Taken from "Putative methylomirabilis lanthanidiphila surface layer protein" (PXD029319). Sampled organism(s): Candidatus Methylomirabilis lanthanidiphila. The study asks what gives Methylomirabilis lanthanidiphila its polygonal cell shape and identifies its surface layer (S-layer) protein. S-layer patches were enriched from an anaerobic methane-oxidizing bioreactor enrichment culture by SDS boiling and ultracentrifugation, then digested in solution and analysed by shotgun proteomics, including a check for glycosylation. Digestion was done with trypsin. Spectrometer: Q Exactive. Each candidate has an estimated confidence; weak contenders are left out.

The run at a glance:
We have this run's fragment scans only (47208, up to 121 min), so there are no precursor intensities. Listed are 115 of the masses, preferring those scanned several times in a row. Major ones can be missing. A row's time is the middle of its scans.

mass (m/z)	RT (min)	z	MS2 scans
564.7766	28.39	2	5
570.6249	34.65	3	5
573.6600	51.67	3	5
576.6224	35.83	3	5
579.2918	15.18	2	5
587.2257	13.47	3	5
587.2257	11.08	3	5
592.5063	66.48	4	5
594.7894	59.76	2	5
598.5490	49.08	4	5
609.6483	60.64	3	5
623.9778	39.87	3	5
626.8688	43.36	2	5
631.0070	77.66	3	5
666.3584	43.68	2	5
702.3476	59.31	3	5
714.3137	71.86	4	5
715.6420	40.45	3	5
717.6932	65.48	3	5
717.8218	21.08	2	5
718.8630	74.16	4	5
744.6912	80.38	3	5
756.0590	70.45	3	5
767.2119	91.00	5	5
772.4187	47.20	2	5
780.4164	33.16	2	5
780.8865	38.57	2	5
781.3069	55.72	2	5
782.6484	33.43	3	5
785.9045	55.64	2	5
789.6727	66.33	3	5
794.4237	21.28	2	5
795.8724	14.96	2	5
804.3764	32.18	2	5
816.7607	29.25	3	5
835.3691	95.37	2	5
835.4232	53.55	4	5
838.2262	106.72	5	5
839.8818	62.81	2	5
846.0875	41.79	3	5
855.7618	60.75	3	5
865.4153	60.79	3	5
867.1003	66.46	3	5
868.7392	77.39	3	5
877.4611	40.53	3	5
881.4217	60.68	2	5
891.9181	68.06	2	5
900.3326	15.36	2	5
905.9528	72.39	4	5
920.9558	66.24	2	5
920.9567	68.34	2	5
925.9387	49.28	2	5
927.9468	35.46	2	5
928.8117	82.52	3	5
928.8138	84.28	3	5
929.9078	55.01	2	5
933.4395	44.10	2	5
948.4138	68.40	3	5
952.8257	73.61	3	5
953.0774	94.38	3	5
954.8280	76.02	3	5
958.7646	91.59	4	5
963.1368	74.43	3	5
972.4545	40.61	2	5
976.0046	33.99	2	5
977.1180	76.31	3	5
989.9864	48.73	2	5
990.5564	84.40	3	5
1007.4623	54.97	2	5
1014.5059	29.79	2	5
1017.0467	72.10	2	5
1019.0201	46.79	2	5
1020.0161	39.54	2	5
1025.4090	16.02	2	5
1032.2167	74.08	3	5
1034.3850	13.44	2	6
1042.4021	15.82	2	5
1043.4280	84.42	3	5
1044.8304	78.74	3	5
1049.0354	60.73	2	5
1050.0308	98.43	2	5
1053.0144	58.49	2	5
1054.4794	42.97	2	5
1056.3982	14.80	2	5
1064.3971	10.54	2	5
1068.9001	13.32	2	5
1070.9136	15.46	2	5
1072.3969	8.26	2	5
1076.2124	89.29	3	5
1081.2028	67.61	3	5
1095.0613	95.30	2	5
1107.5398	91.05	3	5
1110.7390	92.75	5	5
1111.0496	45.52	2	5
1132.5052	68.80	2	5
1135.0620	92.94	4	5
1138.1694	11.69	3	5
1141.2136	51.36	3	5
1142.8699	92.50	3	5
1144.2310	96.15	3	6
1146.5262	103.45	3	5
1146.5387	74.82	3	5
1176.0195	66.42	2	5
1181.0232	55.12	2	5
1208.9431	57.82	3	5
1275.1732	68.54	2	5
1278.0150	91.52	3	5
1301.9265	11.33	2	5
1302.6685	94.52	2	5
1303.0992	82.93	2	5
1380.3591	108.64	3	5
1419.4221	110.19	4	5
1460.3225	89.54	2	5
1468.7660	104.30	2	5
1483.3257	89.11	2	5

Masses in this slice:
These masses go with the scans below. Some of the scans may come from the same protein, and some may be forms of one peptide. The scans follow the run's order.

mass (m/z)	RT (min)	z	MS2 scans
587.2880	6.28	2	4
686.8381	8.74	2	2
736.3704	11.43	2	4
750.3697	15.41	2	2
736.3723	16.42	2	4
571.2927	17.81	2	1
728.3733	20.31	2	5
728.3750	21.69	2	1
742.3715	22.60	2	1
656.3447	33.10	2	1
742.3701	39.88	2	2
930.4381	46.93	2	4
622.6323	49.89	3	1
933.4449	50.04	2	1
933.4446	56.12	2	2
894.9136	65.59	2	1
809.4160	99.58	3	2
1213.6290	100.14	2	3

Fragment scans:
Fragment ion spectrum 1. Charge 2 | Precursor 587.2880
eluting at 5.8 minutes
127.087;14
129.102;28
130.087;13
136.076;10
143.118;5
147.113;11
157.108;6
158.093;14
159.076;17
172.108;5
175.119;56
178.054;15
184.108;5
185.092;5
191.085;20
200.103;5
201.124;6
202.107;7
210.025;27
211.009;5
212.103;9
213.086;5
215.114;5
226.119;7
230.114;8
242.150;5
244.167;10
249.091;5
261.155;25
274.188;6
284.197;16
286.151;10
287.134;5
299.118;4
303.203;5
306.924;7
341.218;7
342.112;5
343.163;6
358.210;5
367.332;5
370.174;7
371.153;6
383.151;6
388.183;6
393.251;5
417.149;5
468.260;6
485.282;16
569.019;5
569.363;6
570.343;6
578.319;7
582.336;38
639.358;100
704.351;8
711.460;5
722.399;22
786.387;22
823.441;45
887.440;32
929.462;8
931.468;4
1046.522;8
Interpretation: SAQTM(ox)GPPNVR, 99%
Assignments:
- y1 +R, 175.119
- y2 +V, 274.188
- y4 +PN, 485.282
- y5 +P, 582.336
- y6 +G, 639.358
- y7 +M(ox), 786.387
- y8 +T, 887.440
- b2 +SA, 159.076
- b3 +Q, 287.134
- b4 +T, 388.183
- y1-H2O, 157.108
- y1-NH3, 158.093
- y4-NH3, 468.260
- y7-CH4SO, 722.399
- y8-CH4SO, 823.441
- b4-H2O, 370.174
- b4-NH3, 371.153
- internal AQ-CO, 172.108
- internal PN-CO, 184.108
- internal AQ, 200.103
- internal PN, 212.103
- internal QT, 230.114
- internal TM(ox), 249.091

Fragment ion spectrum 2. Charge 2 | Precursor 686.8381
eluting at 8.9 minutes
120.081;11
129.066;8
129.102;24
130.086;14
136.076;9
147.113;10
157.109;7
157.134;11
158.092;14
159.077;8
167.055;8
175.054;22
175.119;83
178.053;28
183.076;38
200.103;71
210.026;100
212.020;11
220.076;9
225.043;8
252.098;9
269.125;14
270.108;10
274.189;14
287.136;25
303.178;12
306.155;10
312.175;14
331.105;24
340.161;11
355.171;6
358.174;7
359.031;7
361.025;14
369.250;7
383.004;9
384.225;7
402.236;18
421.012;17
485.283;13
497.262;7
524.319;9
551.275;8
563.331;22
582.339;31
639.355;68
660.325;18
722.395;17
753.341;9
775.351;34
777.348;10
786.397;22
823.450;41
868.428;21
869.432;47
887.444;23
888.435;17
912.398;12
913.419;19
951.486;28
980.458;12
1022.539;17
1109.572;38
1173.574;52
Against scan 1, this peptide measures about 199.10 Da heavier. Shared peaks include scan 1's y1, y2, y4, y5, y6, y7 and y8. Moved by the same mass: that scan's b2 to 358.174 (b4 here).
Interpretation: AQSAQTM(ox)GPPNVR, 99%
Assignments:
- y1 +R, 175.119
- y2 +V, 274.189
- y4 +PN, 485.283
- y5 +P, 582.339
- y6 +G, 639.355
- y7 +M(ox), 786.397
- y8 +T, 887.444
- y11 +SAQ, 1173.574
- b2 +AQ, 200.103
- b3 +S, 287.136
- b4 +A, 358.174
- y1-H2O, 157.109
- y1-NH3, 158.092
- y7-CH4SO, 722.395
- y8-CH4SO, 823.450
- y8-H2O, 869.432
- y10-CH4SO, 1022.539
- y11-CH4SO, 1109.572
- b2-NH3, 183.076
- b3-H2O, 269.125
- b3-NH3, 270.108
- b4-H2O, 340.161
- internal SA, 159.077

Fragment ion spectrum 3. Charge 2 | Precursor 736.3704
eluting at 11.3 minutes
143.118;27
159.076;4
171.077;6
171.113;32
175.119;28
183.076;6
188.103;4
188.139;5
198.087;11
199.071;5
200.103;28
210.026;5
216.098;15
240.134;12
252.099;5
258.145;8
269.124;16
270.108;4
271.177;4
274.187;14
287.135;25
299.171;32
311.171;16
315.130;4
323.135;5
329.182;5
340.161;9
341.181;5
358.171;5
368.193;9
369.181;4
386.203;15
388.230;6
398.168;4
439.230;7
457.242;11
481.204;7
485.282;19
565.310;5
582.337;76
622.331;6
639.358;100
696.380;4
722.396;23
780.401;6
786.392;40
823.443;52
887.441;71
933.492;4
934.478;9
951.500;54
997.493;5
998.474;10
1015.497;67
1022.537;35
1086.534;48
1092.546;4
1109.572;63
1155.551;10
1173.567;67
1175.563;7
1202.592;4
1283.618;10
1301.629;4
Compared with scan 2, the neutral mass is about 99.06 Da heavier. Recurring here: that scan's y1, y2, y4, y5, y6, y7, y8 and y11. Shifted by that mass: that scan's b2 to 299.171 (b3 here), b3 to 386.203 (b4 here), b4 to 457.242 (b5 here).
Interpretation: VAQSAQTM(ox)GPPNVR, 99%
Assignments:
- y1 +R, 175.119
- y2 +V, 274.187
- y3 +N, 388.230
- y4 +P, 485.282
- y5 +P, 582.337
- y6 +G, 639.358
- y7 +M(ox), 786.392
- y8 +T, 887.441
- y9 +Q, 1015.497
- y10 +A, 1086.534
- y11 +S, 1173.567
- y12 +Q, 1301.629
- b2 +VA, 171.113
- b3 +Q, 299.171
- b4 +S, 386.203
- b5 +A, 457.242
- y5-NH3, 565.310
- y6-NH3, 622.331
- y7-CH4SO, 722.396
- y8-CH4SO, 823.443
- y9-CH4SO, 951.500
- y9-H2O, 997.493
- y9-NH3, 998.474
- y10-CH4SO, 1022.537
- y11-CH4SO, 1109.572
- y11-H2O, 1155.551
- y12-H2O, 1283.618
- b4-H2O, 368.193
- b4-NH3, 369.181
- b5-H2O, 439.230
- a2, 143.118
- a3, 271.177
- internal SA, 159.076
- internal QS-CO, 188.103
- internal QS-H2O, 198.087
- internal AQ, 200.103
- internal QS, 216.098
- internal AQS-H2O, 269.124
- internal AQS, 287.135
- internal PNV, 311.171
- internal AQSA, 358.171

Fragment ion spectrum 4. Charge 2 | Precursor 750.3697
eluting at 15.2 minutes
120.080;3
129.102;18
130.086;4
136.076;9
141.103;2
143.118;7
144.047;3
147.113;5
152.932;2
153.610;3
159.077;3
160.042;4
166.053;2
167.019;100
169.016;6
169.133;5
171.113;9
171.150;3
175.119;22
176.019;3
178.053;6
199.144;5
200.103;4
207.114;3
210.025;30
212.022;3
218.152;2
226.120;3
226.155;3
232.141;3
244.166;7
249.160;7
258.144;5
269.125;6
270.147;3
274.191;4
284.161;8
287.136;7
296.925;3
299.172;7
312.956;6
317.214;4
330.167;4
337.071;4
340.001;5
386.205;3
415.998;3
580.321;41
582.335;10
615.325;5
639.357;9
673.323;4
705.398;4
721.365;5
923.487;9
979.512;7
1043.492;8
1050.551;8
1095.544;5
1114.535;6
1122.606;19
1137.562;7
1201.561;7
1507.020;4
Relative to scan 3, this peptide measures about 28.00 Da heavier. Recurring here: that scan's b2, b3, b4, y1, y2, y5 and y6. Shifted by that mass: that scan's y9 to 1043.492, y10 to 1114.535, y11 to 1201.561.
Interpretation: VAQSAQT(fo)M(ox)GPPNVR, 85%; alternatively something else, 15%
Assignments:
- y1 +R, 175.119
- y2 +V, 274.191
- y5 +PPN, 582.335
- y6 +G, 639.357
- y9 +QT(fo)M(ox), 1043.492
- y10 +A, 1114.535
- y11 +S, 1201.561
- b2 +VA, 171.113
- b3 +Q, 299.172
- b4 +S, 386.205
- y11-CH4SO, 1137.562
- a2, 143.118

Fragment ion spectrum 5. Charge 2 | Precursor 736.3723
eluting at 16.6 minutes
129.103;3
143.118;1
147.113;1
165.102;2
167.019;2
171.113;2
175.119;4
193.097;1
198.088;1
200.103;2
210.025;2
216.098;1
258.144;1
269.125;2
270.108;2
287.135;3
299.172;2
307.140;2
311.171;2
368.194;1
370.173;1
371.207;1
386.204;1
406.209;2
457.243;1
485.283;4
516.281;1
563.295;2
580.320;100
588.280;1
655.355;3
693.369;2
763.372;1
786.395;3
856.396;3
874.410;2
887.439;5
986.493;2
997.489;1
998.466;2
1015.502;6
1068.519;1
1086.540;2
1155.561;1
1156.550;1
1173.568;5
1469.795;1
The same precursor as scan 3, but 5 min later. A modification may sit on another residue here, which would move the fragments between the two sites. Shared peaks include scan 3's b5, y1, y4, y7, y8, y9, y10 and y11.
Interpretation: VAQSAQTMGP(ox)PNVR, 60%; alternatively VAQSAQTM(ox)GPPNVR, 35%
These differ only in where the modification sits.
Assignments for the leading candidate:
- y1 +R, 175.119
- y4 +PNV, 485.283
- y6 +GP(ox), 655.355
- y7 +M, 786.395
- y8 +T, 887.439
- y9 +Q, 1015.502
- y10 +A, 1086.540
- y11 +S, 1173.568
- b2 +VA, 171.113
- b3 +Q, 299.172
- b4 +S, 386.204
- b5 +A, 457.243
- b9, 874.410
- y3-NH3, 371.207
- y9-H2O, 997.489
- y9-NH3, 998.466
- y10-H2O, 1068.519
- y11-H2O, 1155.561
- y11-NH3, 1156.550
- b4-H2O, 368.194
- b9-H2O, 856.396
- a2, 143.118
- internal AQS-H2O, 269.125
- internal AQS, 287.135
- internal PNV, 311.171

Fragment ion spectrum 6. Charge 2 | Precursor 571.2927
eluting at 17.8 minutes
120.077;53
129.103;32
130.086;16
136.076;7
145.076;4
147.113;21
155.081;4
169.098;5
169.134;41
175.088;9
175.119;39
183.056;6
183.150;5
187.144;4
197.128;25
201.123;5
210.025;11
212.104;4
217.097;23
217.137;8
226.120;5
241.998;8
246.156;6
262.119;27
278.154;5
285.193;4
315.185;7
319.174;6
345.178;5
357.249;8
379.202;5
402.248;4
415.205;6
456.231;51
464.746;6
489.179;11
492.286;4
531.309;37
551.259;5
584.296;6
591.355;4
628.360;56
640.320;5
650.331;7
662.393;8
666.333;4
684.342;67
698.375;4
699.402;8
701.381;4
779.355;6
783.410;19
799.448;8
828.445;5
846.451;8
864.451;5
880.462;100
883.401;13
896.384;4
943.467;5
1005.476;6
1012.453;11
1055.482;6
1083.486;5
Interpretation: FNPVLDHSGR, 99%
Assignments:
- y1 +R, 175.119
- y3 +SG, 319.174
- y4 +H, 456.231
- y6 +LD, 684.342
- y7 +V, 783.410
- y8 +P, 880.462
- b2 +FN, 262.119
- y6-H2O, 666.333

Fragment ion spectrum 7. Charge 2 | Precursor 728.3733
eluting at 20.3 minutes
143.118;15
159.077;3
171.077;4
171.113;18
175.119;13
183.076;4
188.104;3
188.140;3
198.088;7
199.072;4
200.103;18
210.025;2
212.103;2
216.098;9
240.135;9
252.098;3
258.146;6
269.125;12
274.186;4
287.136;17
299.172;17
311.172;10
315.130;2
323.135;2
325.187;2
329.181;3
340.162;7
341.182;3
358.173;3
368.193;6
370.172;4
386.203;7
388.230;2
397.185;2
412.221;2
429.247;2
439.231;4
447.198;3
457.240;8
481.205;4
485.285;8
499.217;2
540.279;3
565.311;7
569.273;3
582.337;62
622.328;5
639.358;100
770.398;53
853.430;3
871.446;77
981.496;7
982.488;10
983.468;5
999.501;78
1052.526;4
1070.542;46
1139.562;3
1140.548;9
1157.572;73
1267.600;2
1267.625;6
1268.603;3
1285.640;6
Relative to scan 3, the neutral mass is about 15.99 Da lighter. The peaks in common include scan 3's b4, b5, y1, y2, y3, y4, y5 and y6. Shifted by that mass: that scan's y7 to 770.398, y8 to 871.446, y9 to 999.501, y10 to 1070.542, y11 to 1157.572.
Interpretation: VAQSAQTMGPPNVR, 99%
Assignments:
- y1 +R, 175.119
- y2 +V, 274.186
- y3 +N, 388.230
- y4 +P, 485.285
- y5 +P, 582.337
- y6 +G, 639.358
- y7 +M, 770.398
- y8 +T, 871.446
- y9 +Q, 999.501
- y10 +A, 1070.542
- y11 +S, 1157.572
- y12 +Q, 1285.640
- b2 +VA, 171.113
- b3 +Q, 299.172
- b4 +S, 386.203
- b5 +A, 457.240
- y5-NH3, 565.311
- y6-NH3, 622.328
- y8-H2O, 853.430
- y9-H2O, 981.496
- y10-H2O, 1052.526
- y11-H2O, 1139.562
- y11-NH3, 1140.548
- y12-H2O, 1267.625
- y12-NH3, 1268.603
- b4-H2O, 368.193
- b5-H2O, 439.231
- a2, 143.118
- a5, 429.247
- internal SA, 159.077
- internal QS-CO, 188.104
- internal QS-H2O, 198.088
- internal AQ, 200.103
- internal PN, 212.103
- internal QS, 216.098
- internal AQS-H2O, 269.125
- internal AQS, 287.136
- internal PNV, 311.172
- internal AQSA, 358.173

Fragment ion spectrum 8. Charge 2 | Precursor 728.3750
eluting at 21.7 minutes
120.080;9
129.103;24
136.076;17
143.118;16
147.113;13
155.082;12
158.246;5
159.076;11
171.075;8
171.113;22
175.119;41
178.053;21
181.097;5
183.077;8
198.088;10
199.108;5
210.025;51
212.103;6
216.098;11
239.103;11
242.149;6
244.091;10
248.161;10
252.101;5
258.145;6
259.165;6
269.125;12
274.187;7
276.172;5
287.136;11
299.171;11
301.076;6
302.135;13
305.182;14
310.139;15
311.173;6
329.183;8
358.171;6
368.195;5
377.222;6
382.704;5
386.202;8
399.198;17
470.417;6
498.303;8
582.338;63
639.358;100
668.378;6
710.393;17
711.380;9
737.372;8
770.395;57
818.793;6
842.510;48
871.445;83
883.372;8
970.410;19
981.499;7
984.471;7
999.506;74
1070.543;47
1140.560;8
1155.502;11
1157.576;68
The same precursor as scan 7. Shared peaks include that scan's y2, y5, y6, y7, y8, y9, y10 and y11.
Interpretation: VAQSAQTMGPPNVR, 99%
Assignments:
- y1 +R, 175.119
- y2 +V, 274.187
- y5 +PPN, 582.338
- y6 +G, 639.358
- y7 +M, 770.395
- y8 +T, 871.445
- y9 +Q, 999.506
- y10 +A, 1070.543
- y11 +S, 1157.576
- b2 +VA, 171.113
- b3 +Q, 299.171
- b4 +S, 386.202
- y9-H2O, 981.499
- b4-H2O, 368.195
- a2, 143.118
- internal GP, 155.082
- internal SA, 159.076
- internal QS-H2O, 198.088
- internal PN, 212.103
- internal QS, 216.098
- internal AQS-H2O, 269.125
- internal AQS, 287.136
- internal PNV, 311.173
- internal AQSA, 358.171

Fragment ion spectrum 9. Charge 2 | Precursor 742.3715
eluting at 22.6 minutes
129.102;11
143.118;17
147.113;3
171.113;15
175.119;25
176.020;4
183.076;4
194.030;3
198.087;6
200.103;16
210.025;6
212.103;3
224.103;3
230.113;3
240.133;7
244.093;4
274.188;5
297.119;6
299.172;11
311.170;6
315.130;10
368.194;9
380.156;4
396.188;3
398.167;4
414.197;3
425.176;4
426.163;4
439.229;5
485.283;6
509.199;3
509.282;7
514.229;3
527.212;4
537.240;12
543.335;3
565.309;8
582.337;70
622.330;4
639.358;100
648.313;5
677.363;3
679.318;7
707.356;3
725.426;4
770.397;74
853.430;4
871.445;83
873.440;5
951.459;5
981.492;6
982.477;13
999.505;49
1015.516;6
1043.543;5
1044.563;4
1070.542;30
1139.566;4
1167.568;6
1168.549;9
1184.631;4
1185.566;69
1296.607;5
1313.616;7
Against scan 4, the neutral mass is about 16.00 Da lighter. Shared peaks include scan 4's b2, b3, y1, y2, y5 and y6. Shifted by that mass: that scan's y11 to 1185.566.
Interpretation: VAQS(fo)AQTMGPPNVR, 90%
Assignments:
- y1 +R, 175.119
- y2 +V, 274.188
- y4 +PN, 485.283
- y5 +P, 582.337
- y6 +G, 639.358
- y7 +M, 770.397
- y8 +T, 871.445
- y9 +Q, 999.505
- y10 +A, 1070.542
- y11 +S(fo), 1185.566
- y12 +Q, 1313.616
- b2 +VA, 171.113
- b3 +Q, 299.172
- b4 +S(fo), 414.197
- y5-NH3, 565.309
- y6-NH3, 622.330
- y8-H2O, 853.430
- y9-H2O, 981.492
- y9-NH3, 982.477
- y11-H2O, 1167.568
- y11-NH3, 1168.549
- y12-NH3, 1296.607
- y12-H2O++, 648.313
- b4-H2O, 396.188
- a2, 143.118
- internal AQ, 200.103
- internal PN, 212.103
- internal QT, 230.113
- internal QS(fo), 244.093
- internal AQS(fo)-H2O, 297.119
- internal PNV, 311.170
- internal AQS(fo), 315.130

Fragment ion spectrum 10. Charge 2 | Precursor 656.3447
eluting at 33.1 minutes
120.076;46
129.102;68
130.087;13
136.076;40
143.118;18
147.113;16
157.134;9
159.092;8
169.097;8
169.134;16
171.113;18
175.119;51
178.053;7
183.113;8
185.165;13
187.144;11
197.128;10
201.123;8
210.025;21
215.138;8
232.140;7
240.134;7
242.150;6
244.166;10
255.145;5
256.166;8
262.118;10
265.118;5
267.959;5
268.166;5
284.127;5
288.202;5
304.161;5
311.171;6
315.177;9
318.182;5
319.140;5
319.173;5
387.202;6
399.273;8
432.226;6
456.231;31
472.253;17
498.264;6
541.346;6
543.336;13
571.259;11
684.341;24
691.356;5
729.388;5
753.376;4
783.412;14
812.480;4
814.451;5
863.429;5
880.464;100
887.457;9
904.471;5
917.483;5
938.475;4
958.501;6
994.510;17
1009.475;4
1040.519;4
Compared with scan 6, the neutral mass is about 170.10 Da heavier. Shared peaks include scan 6's y1, y3, y4, y6, y7 and y8. Moved by the same mass: scan 6's b2 to 432.226 (b4 here).
Interpretation: IGFNPVLDHSGR, 99%
Assignments:
- y1 +R, 175.119
- y2 +G, 232.140
- y3 +S, 319.173
- y4 +H, 456.231
- y5 +D, 571.259
- y6 +L, 684.341
- y7 +V, 783.412
- y8 +P, 880.464
- y9 +N, 994.510
- b2 +IG, 171.113
- b3 +F, 318.182
- b4 +N, 432.226
- a2, 143.118
- internal NPV, 311.171
- internal GFN, 319.140

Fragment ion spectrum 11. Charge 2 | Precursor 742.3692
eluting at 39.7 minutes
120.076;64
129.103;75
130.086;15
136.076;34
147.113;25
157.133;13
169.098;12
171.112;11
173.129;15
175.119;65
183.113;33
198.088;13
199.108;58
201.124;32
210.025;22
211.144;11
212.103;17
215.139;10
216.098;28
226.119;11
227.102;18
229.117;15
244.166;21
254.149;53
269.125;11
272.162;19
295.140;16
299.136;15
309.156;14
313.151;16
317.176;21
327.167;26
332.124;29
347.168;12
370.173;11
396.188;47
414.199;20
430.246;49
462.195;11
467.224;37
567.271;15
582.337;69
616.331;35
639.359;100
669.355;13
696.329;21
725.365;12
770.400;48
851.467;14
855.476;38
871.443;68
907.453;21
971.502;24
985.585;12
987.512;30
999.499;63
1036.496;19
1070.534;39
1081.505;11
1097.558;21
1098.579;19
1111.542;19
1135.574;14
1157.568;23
Same precursor as scan 9, but 17 min later. A modification may sit on another residue here, which would move the fragments between the two sites. Recurring here: that scan's b4, y1, y5, y6, y7, y8, y9 and y10.
Interpretation: (fo)-VAQSAQTMGPPNVR, 80%; alternatively something else, 20%
Assignments:
- y1 +R, 175.119
- y5, 582.337
- y6 +G, 639.359
- y7 +M, 770.400
- y8 +T, 871.443
- y9 +Q, 999.499
- y10 +A, 1070.534
- y11 +S, 1157.568
- b2 +(fo)-VA, 199.108
- b3 +Q, 327.167
- b4 +S, 414.199
- b3-H2O, 309.156
- b4-H2O, 396.188
- b5-H2O, 467.224
- b7-H2O, 696.329
- a2, 171.112
- internal QS-H2O, 198.088
- internal PN, 212.103
- internal QS, 216.098

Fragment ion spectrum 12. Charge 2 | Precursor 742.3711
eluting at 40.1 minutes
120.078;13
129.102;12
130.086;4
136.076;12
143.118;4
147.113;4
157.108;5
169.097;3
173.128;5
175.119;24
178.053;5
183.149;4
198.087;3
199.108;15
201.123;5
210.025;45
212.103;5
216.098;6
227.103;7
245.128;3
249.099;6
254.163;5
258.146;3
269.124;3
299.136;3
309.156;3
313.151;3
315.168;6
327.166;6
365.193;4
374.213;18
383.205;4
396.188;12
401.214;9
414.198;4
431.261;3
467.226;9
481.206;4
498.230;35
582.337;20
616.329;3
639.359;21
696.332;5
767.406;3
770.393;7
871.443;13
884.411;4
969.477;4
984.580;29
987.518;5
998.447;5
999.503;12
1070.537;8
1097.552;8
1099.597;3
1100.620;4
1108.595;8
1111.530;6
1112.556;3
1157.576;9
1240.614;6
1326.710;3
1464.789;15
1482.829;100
Same precursor as scan 9, but 17 min later. A modification may sit on another residue here, which would move the fragments between the two sites. Recurring here: that scan's b4, y1, y5, y6, y7, y8, y9 and y10.
Interpretation: (fo)-VAQSAQTMGPPNVR, 85%; alternatively something else, 15%
Assignments:
- y1 +R, 175.119
- y5, 582.337
- y6 +G, 639.359
- y7 +M, 770.393
- y8 +T, 871.443
- y9 +Q, 999.503
- y10 +A, 1070.537
- y11 +S, 1157.576
- b2 +(fo)-VA, 199.108
- b3 +Q, 327.166
- b4 +S, 414.198
- y1-H2O, 157.108
- b3-H2O, 309.156
- b4-H2O, 396.188
- b5-H2O, 467.226
- b7-H2O, 696.332

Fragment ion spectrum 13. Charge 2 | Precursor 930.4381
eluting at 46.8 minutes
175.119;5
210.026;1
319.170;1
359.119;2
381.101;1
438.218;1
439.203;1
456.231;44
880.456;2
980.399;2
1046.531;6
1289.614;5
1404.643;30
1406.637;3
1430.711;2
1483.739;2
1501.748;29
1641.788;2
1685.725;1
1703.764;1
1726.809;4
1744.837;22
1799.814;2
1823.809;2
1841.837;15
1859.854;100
Interpretation: none found

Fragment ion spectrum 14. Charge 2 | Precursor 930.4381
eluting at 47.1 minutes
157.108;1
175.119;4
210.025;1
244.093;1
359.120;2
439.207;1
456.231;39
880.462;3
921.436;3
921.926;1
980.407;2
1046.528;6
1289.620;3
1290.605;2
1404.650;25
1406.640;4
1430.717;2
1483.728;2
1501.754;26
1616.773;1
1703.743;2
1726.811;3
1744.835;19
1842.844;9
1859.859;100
Interpretation: unassigned

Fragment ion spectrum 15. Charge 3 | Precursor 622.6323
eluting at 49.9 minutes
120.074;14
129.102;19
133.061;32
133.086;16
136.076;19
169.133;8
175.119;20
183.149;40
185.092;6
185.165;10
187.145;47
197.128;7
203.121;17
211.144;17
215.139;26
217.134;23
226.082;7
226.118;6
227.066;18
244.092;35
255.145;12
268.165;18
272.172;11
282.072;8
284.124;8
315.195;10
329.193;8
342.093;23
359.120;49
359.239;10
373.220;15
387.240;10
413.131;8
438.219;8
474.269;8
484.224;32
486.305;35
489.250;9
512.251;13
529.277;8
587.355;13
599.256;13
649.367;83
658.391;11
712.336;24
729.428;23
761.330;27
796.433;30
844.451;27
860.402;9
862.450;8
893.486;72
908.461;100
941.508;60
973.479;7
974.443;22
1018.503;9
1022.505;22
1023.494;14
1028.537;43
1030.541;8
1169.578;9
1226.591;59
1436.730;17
Interpretation: DQDAPIGFNPVLDHS(fo)GR, 85%; alternatively something else, 15%
Assignments:
- y1 +R, 175.119
- y4 +HS(fo)G, 484.224
- y5 +D, 599.256
- y6 +L, 712.336
- y8 +PV, 908.461
- y9 +N, 1022.505
- y10 +F, 1169.578
- y11 +G, 1226.591
- y13 +PI, 1436.730
- b2 +DQ, 244.092
- b3 +D, 359.120
- b2-H2O, 226.082
- b2-NH3, 227.066
- b3-NH3, 342.093
- b4-NH3, 413.131
- internal PIG, 268.165
- internal DAP, 284.124
- internal PIGFN, 529.277

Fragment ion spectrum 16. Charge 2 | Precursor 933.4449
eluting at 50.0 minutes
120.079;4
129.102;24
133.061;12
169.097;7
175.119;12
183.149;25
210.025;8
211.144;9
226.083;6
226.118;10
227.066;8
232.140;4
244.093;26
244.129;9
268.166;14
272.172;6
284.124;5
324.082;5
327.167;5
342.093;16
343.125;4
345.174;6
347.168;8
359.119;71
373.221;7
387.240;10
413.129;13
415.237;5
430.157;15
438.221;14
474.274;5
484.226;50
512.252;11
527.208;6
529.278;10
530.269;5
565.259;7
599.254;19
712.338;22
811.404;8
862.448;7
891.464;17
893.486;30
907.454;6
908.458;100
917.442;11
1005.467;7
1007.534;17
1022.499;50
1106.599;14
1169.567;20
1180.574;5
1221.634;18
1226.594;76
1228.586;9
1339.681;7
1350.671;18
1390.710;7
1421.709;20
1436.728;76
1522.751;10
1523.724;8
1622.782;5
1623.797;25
The same neutral mass as scan 15, at another charge and at about the same time. Recurring here: that scan's y4, y5, y6, y8, y9, y10, y11 and y13.
Interpretation: DQDAPIGFNPVLDHS(fo)GR, 90%
Assignments:
- y1 +R, 175.119
- y2 +G, 232.140
- y3 +S(fo), 347.168
- y4 +H, 484.226
- y5 +D, 599.254
- y6 +L, 712.338
- y7 +V, 811.404
- y8 +P, 908.458
- y9 +N, 1022.499
- y10 +F, 1169.567
- y11 +G, 1226.594
- y12 +I, 1339.681
- y13 +P, 1436.728
- y15 +DA, 1622.782
- b2 +DQ, 244.093
- b3 +D, 359.119
- b4 +A, 430.157
- b5 +P, 527.208
- y9-NH3, 1005.467
- b2-H2O, 226.083
- b2-NH3, 227.066
- b3-NH3, 342.093
- b4-NH3, 413.129
- internal AP, 169.097
- internal PI-CO, 183.149
- internal PI, 211.144
- internal PIG, 268.166
- internal DAP, 284.124
- internal PIGF, 415.237
- internal PIGFN, 529.278
- imm F, 120.079

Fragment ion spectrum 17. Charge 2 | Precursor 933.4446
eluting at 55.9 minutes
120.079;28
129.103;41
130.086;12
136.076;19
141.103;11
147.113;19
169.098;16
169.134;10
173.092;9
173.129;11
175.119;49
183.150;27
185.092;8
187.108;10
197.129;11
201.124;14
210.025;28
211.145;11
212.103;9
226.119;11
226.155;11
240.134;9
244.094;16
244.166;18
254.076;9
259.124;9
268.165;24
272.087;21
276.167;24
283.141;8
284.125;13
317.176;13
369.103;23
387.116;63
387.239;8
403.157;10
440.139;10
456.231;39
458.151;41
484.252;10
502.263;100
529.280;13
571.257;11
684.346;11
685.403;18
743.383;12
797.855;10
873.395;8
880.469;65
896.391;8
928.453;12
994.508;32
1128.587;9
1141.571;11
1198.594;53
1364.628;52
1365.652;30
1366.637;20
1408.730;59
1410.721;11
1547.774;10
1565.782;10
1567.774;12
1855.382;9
Relative to scan 10, this peptide measures about 554.20 Da heavier. The peaks in common include that scan's y1, y4, y5, y6, y8 and y9.
Interpretation: (fo)-DQDAPIGFNPVLDHSGR, 85%; alternatively something else, 15%
Assignments:
- y1 +R, 175.119
- y4 +HSG, 456.231
- y5 +D, 571.257
- y6 +L, 684.346
- y8 +PV, 880.469
- y9 +N, 994.508
- y10 +F, 1141.571
- y11 +G, 1198.594
- y13 +PI, 1408.730
- b2 +(fo)-DQ, 272.087
- b3 +D, 387.116
- b4 +A, 458.151
- b2-H2O, 254.076
- b3-H2O, 369.103
- b4-H2O, 440.139
- a2, 244.094
- internal AP-CO, 141.103
- internal AP, 169.098
- internal PV-CO, 169.134
- internal PI-CO, 183.150
- internal PV, 197.129
- internal PI, 211.145
- internal NP, 212.103
- internal PIG, 268.165
- internal DAP, 284.125
- internal PIGFN, 529.280
- imm F, 120.079

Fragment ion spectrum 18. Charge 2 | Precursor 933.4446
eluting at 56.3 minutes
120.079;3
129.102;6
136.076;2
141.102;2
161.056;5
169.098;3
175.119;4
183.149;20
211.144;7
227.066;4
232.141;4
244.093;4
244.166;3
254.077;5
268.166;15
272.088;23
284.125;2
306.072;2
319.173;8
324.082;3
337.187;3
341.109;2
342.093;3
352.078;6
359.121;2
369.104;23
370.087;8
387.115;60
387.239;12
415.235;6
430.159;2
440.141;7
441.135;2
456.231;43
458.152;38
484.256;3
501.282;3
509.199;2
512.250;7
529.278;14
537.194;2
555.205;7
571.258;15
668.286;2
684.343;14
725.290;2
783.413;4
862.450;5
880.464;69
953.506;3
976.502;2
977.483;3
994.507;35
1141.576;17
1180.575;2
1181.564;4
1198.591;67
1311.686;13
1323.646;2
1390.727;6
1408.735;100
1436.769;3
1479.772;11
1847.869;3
Same precursor as scan 17 and at about the same time. Recurring here: scan 17's y4, y5, y6, y8, y9, y10, y11 and y13.
Interpretation: (fo)-DQDAPIGFNPVLDHSGR, 85%; alternatively something else, 15%
Assignments:
- y1 +R, 175.119
- y2 +G, 232.141
- y3 +S, 319.173
- y4 +H, 456.231
- y5 +D, 571.258
- y6 +L, 684.343
- y7 +V, 783.413
- y8 +P, 880.464
- y9 +N, 994.507
- y10 +F, 1141.576
- y11 +G, 1198.591
- y12 +I, 1311.686
- y13 +P, 1408.735
- y14 +A, 1479.772
- b2 +(fo)-DQ, 272.088
- b3 +D, 387.115
- b4 +A, 458.152
- b5 +P, 555.205
- b6 +I, 668.286
- y8-H2O, 862.450
- y9-H2O, 976.502
- y9-NH3, 977.483
- y11-NH3, 1181.564
- y13-H2O, 1390.727
- b2-H2O, 254.077
- b3-H2O, 369.104
- b3-NH3, 370.087
- b4-H2O, 440.141
- b5-H2O, 537.194
- a2, 244.093
- a3, 359.121
- a4, 430.159
- internal AP-CO, 141.102
- internal AP, 169.098
- internal PI-CO, 183.149
- internal PI, 211.144
- internal PIG, 268.166
- internal DAP, 284.125
- internal PIGF, 415.235
- internal PIGFN, 529.278
- imm F, 120.079

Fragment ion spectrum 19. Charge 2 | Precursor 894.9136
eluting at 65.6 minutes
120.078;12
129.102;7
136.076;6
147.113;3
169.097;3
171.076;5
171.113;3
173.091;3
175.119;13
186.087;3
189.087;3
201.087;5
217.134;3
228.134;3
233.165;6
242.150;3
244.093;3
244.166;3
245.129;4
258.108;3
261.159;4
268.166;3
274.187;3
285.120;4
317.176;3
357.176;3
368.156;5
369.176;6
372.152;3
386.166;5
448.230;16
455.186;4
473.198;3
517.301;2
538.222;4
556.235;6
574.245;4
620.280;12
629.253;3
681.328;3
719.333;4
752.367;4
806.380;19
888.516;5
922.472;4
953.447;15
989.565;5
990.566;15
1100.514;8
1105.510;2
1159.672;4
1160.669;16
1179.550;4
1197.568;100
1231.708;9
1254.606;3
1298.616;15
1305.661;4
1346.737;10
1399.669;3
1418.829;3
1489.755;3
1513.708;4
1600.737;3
Interpretation: STSGGTTPFFSVGDSWR, 99%
Assignments:
- y1 +R, 175.119
- y3 +SW, 448.230
- y5 +GD, 620.280
- y7 +SV, 806.380
- y8 +F, 953.447
- y9 +F, 1100.514
- y10 +P, 1197.568
- y11 +T, 1298.616
- y12 +T, 1399.669
- y14 +GG, 1513.708
- y15 +S, 1600.737
- b2 +ST, 189.087
- y10-H2O, 1179.550
- b2-H2O, 171.076
- b3-H2O, 258.108
- b5-H2O, 372.152
- b6-H2O, 473.198
- b7-H2O, 574.245
- internal PF-CO, 217.134
- internal PF, 245.129
- internal GTTP, 357.176

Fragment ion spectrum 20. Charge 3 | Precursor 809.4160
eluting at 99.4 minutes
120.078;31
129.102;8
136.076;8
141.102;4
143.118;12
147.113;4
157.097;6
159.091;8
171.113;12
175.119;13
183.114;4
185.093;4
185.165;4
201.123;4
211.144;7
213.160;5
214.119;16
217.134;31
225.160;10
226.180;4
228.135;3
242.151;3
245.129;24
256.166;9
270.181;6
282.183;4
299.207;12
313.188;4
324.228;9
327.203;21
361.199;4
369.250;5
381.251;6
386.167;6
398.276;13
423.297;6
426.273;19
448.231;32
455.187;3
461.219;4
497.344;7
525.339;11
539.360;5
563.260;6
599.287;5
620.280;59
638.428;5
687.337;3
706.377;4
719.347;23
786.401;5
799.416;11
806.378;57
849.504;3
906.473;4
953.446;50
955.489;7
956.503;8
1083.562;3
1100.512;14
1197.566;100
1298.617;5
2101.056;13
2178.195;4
Against scan 19, this peptide measures about 637.41 Da heavier. Shared peaks include that scan's y1, y3, y5, y7, y8, y9, y10 and y11.
Interpretation: GLVGVVLSTSGGTTPFFSVGDSWR, 99%
Assignments:
- y1 +R, 175.119
- y2 +W, 361.199
- y3 +S, 448.231
- y4 +D, 563.260
- y5 +G, 620.280
- y6 +V, 719.347
- y7 +S, 806.378
- y8 +F, 953.446
- y9 +F, 1100.512
- y10 +P, 1197.566
- y10++, 599.287
- y11 +T, 1298.617
- b2 +GL, 171.113
- b3 +V, 270.181
- b4 +G, 327.203
- b5 +V, 426.273
- b6 +V, 525.339
- b7 +L, 638.428
- a2, 143.118
- a4, 299.207
- a5, 398.276
- a6, 497.344
- internal VG-CO, 129.102
- internal VG, 157.097
- internal LS-H2O, 183.114
- internal LV-CO, 185.165
- internal LS, 201.123
- internal LV, 213.160
- internal PF-CO, 217.134
- internal PF, 245.129
- internal VGV, 256.166
- internal LVGV, 369.250
- imm F, 120.078
- imm W, 159.091

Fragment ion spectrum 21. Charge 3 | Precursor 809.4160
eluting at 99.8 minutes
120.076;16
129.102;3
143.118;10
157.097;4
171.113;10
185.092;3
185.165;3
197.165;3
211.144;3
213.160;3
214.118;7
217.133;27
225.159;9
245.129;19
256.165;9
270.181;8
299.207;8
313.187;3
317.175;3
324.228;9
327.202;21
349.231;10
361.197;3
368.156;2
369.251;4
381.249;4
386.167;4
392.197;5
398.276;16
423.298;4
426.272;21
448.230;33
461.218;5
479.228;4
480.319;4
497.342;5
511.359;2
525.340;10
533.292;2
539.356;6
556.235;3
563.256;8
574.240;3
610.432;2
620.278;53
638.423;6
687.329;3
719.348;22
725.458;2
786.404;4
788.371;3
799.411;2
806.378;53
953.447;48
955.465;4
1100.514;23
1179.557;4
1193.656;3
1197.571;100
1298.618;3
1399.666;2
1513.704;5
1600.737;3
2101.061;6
The same precursor as scan 20 and at about the same time. Recurring here: scan 20's y4, y5, y6, y7, y8, y9, y10 and y11.
Interpretation: GLVGVVLSTSGGTTPFFSVGDSWR, 99%
Assignments:
- y2 +WR, 361.197
- y3 +S, 448.230
- y4 +D, 563.256
- y5 +G, 620.278
- y6 +V, 719.348
- y7 +S, 806.378
- y8 +F, 953.447
- y9 +F, 1100.514
- y10 +P, 1197.571
- y11 +T, 1298.618
- y12 +T, 1399.666
- y14 +GG, 1513.704
- y15 +S, 1600.737
- b2 +GL, 171.113
- b3 +V, 270.181
- b4 +G, 327.202
- b5 +V, 426.272
- b6 +V, 525.340
- b7 +L, 638.423
- b8 +S, 725.458
- y7-H2O, 788.371
- y10-H2O, 1179.557
- a2, 143.118
- a4, 299.207
- a5, 398.276
- a6, 497.342
- a7, 610.432
- internal VG-CO, 129.102
- internal VG, 157.097
- internal LV-CO, 185.165
- internal LV, 213.160
- internal PF-CO, 217.133
- internal PF, 245.129
- internal VGV, 256.165
- internal LVGV, 369.251
- internal PFF, 392.197
- internal PFFS, 479.228

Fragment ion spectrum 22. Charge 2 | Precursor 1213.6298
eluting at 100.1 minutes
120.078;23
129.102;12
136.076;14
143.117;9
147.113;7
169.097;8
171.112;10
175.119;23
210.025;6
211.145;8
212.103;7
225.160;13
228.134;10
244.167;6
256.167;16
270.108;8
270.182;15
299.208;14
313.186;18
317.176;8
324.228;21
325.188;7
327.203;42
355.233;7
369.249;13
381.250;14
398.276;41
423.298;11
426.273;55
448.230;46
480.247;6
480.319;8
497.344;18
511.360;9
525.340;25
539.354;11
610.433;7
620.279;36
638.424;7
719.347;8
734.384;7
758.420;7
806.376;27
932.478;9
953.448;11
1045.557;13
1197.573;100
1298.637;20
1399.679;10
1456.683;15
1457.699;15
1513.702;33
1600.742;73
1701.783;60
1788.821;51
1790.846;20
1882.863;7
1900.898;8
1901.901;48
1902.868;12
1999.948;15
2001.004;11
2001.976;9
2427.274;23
The same neutral mass as scan 20, in a different charge state. The peaks in common include scan 20's b7, y1, y3, y5, y6, y7, y8 and y10.
Interpretation: GLVGVVLSTSGGTTPFFSVGDSWR, 99%
Assignments:
- y1 +R, 175.119
- y3 +SW, 448.230
- y5 +GD, 620.279
- y6 +V, 719.347
- y7 +S, 806.376
- y8 +F, 953.448
- y10 +PF, 1197.573
- y12 +TT, 1399.679
- y13 +G, 1456.683
- y14 +G, 1513.702
- y15 +S, 1600.742
- y16 +T, 1701.783
- y17 +S, 1788.821
- y18 +L, 1901.901
- b2 +GL, 171.112
- b3 +V, 270.182
- b4 +G, 327.203
- b5 +V, 426.273
- b6 +V, 525.340
- b7 +L, 638.424
- a2, 143.117
- a4, 299.208
- a5, 398.276
- a6, 497.344
- a7, 610.433
- internal VGV, 256.167
- internal VGVV, 355.233
- internal LVGV, 369.249
- imm F, 120.078
- y13 iso1, 1457.699

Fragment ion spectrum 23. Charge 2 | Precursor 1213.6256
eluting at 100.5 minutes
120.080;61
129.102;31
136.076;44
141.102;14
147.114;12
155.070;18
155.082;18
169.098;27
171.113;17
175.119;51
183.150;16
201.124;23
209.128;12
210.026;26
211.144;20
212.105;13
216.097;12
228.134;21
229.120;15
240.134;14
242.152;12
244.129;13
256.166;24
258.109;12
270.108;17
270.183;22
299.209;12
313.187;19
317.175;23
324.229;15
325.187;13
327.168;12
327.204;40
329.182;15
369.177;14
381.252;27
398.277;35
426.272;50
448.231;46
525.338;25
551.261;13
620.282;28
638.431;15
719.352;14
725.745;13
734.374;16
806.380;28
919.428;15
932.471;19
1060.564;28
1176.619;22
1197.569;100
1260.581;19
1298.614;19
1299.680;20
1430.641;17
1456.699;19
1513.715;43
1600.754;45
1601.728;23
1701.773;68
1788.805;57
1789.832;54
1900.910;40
Same precursor as scan 22 and at about the same time. Shared peaks include that scan's y6, y7, y10, y13, y14, y15, y16 and y17.
Interpretation: GLVGVVLSTSGGTTPFFSVGDSWR, 99%
Assignments:
- y1 +R, 175.119
- y3 +SW, 448.231
- y5 +GD, 620.282
- y6 +V, 719.352
- y7 +S, 806.380
- y10 +PFF, 1197.569
- y11 +T, 1298.614
- y13 +GT, 1456.699
- y14 +G, 1513.715
- y15 +S, 1600.754
- y16 +T, 1701.773
- y17 +S, 1788.805
- b2 +GL, 171.113
- b3 +V, 270.183
- b4 +G, 327.204
- b5 +V, 426.272
- b6 +V, 525.338
- b7 +L, 638.431
- y23-NH3++, 1176.619
- a4, 299.209
- a5, 398.277
- internal LS, 201.124
- internal GGT, 216.097
- internal SVG, 244.129
- internal VGV, 256.166
- imm F, 120.080

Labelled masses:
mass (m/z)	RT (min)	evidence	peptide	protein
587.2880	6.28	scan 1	SAQTM(ox)GPPNVR	Uncharacterized protein (A0A564ZLG0)
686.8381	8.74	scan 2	AQSAQTM(ox)GPPNVR	Uncharacterized protein (A0A564ZLG0)
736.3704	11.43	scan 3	VAQSAQTM(ox)GPPNVR	Uncharacterized protein (A0A564ZLG0)
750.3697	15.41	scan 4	VAQSAQT(fo)M(ox)GPPNVR	Uncharacterized protein (A0A564ZLG0)
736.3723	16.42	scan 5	VAQSAQTMGP(ox)PNVR (site uncertain)	Uncharacterized protein (A0A564ZLG0)
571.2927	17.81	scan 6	FNPVLDHSGR	Uncharacterized protein (A0A564ZLG0)
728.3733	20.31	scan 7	VAQSAQTMGPPNVR	Uncharacterized protein (A0A564ZLG0)
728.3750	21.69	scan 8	VAQSAQTMGPPNVR	Uncharacterized protein (A0A564ZLG0)
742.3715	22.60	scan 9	VAQS(fo)AQTMGPPNVR	Uncharacterized protein (A0A564ZLG0)
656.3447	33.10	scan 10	IGFNPVLDHSGR	Uncharacterized protein (A0A564ZLG0)
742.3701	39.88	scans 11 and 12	(fo)-VAQSAQTMGPPNVR	Uncharacterized protein (A0A564ZLG0)
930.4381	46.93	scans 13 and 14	unknown	-
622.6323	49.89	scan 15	DQDAPIGFNPVLDHS(fo)GR	Uncharacterized protein (A0A564ZLG0)
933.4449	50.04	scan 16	DQDAPIGFNPVLDHS(fo)GR	Uncharacterized protein (A0A564ZLG0)
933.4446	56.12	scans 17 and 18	(fo)-DQDAPIGFNPVLDHSGR	Uncharacterized protein (A0A564ZLG0)
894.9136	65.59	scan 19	STSGGTTPFFSVGDSWR	Uncharacterized protein (A0A564ZLG0)
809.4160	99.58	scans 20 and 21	GLVGVVLSTSGGTTPFFSVGDSWR	Uncharacterized protein (A0A564ZLG0)
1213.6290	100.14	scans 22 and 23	GLVGVVLSTSGGTTPFFSVGDSWR	Uncharacterized protein (A0A564ZLG0)

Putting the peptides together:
- Scans 1, 2, 3, 4, 5, 6, 7, 8, 9, 10, 12, 15, 16, 17, 18, 19, 20, 21, 22 and 23: 8 peptides of Uncharacterized protein (MELA_02082, A0A564ZLG0). These scans cover residues 428-468 and 477-490 of its 534 residues. Scan 11 may belong here too.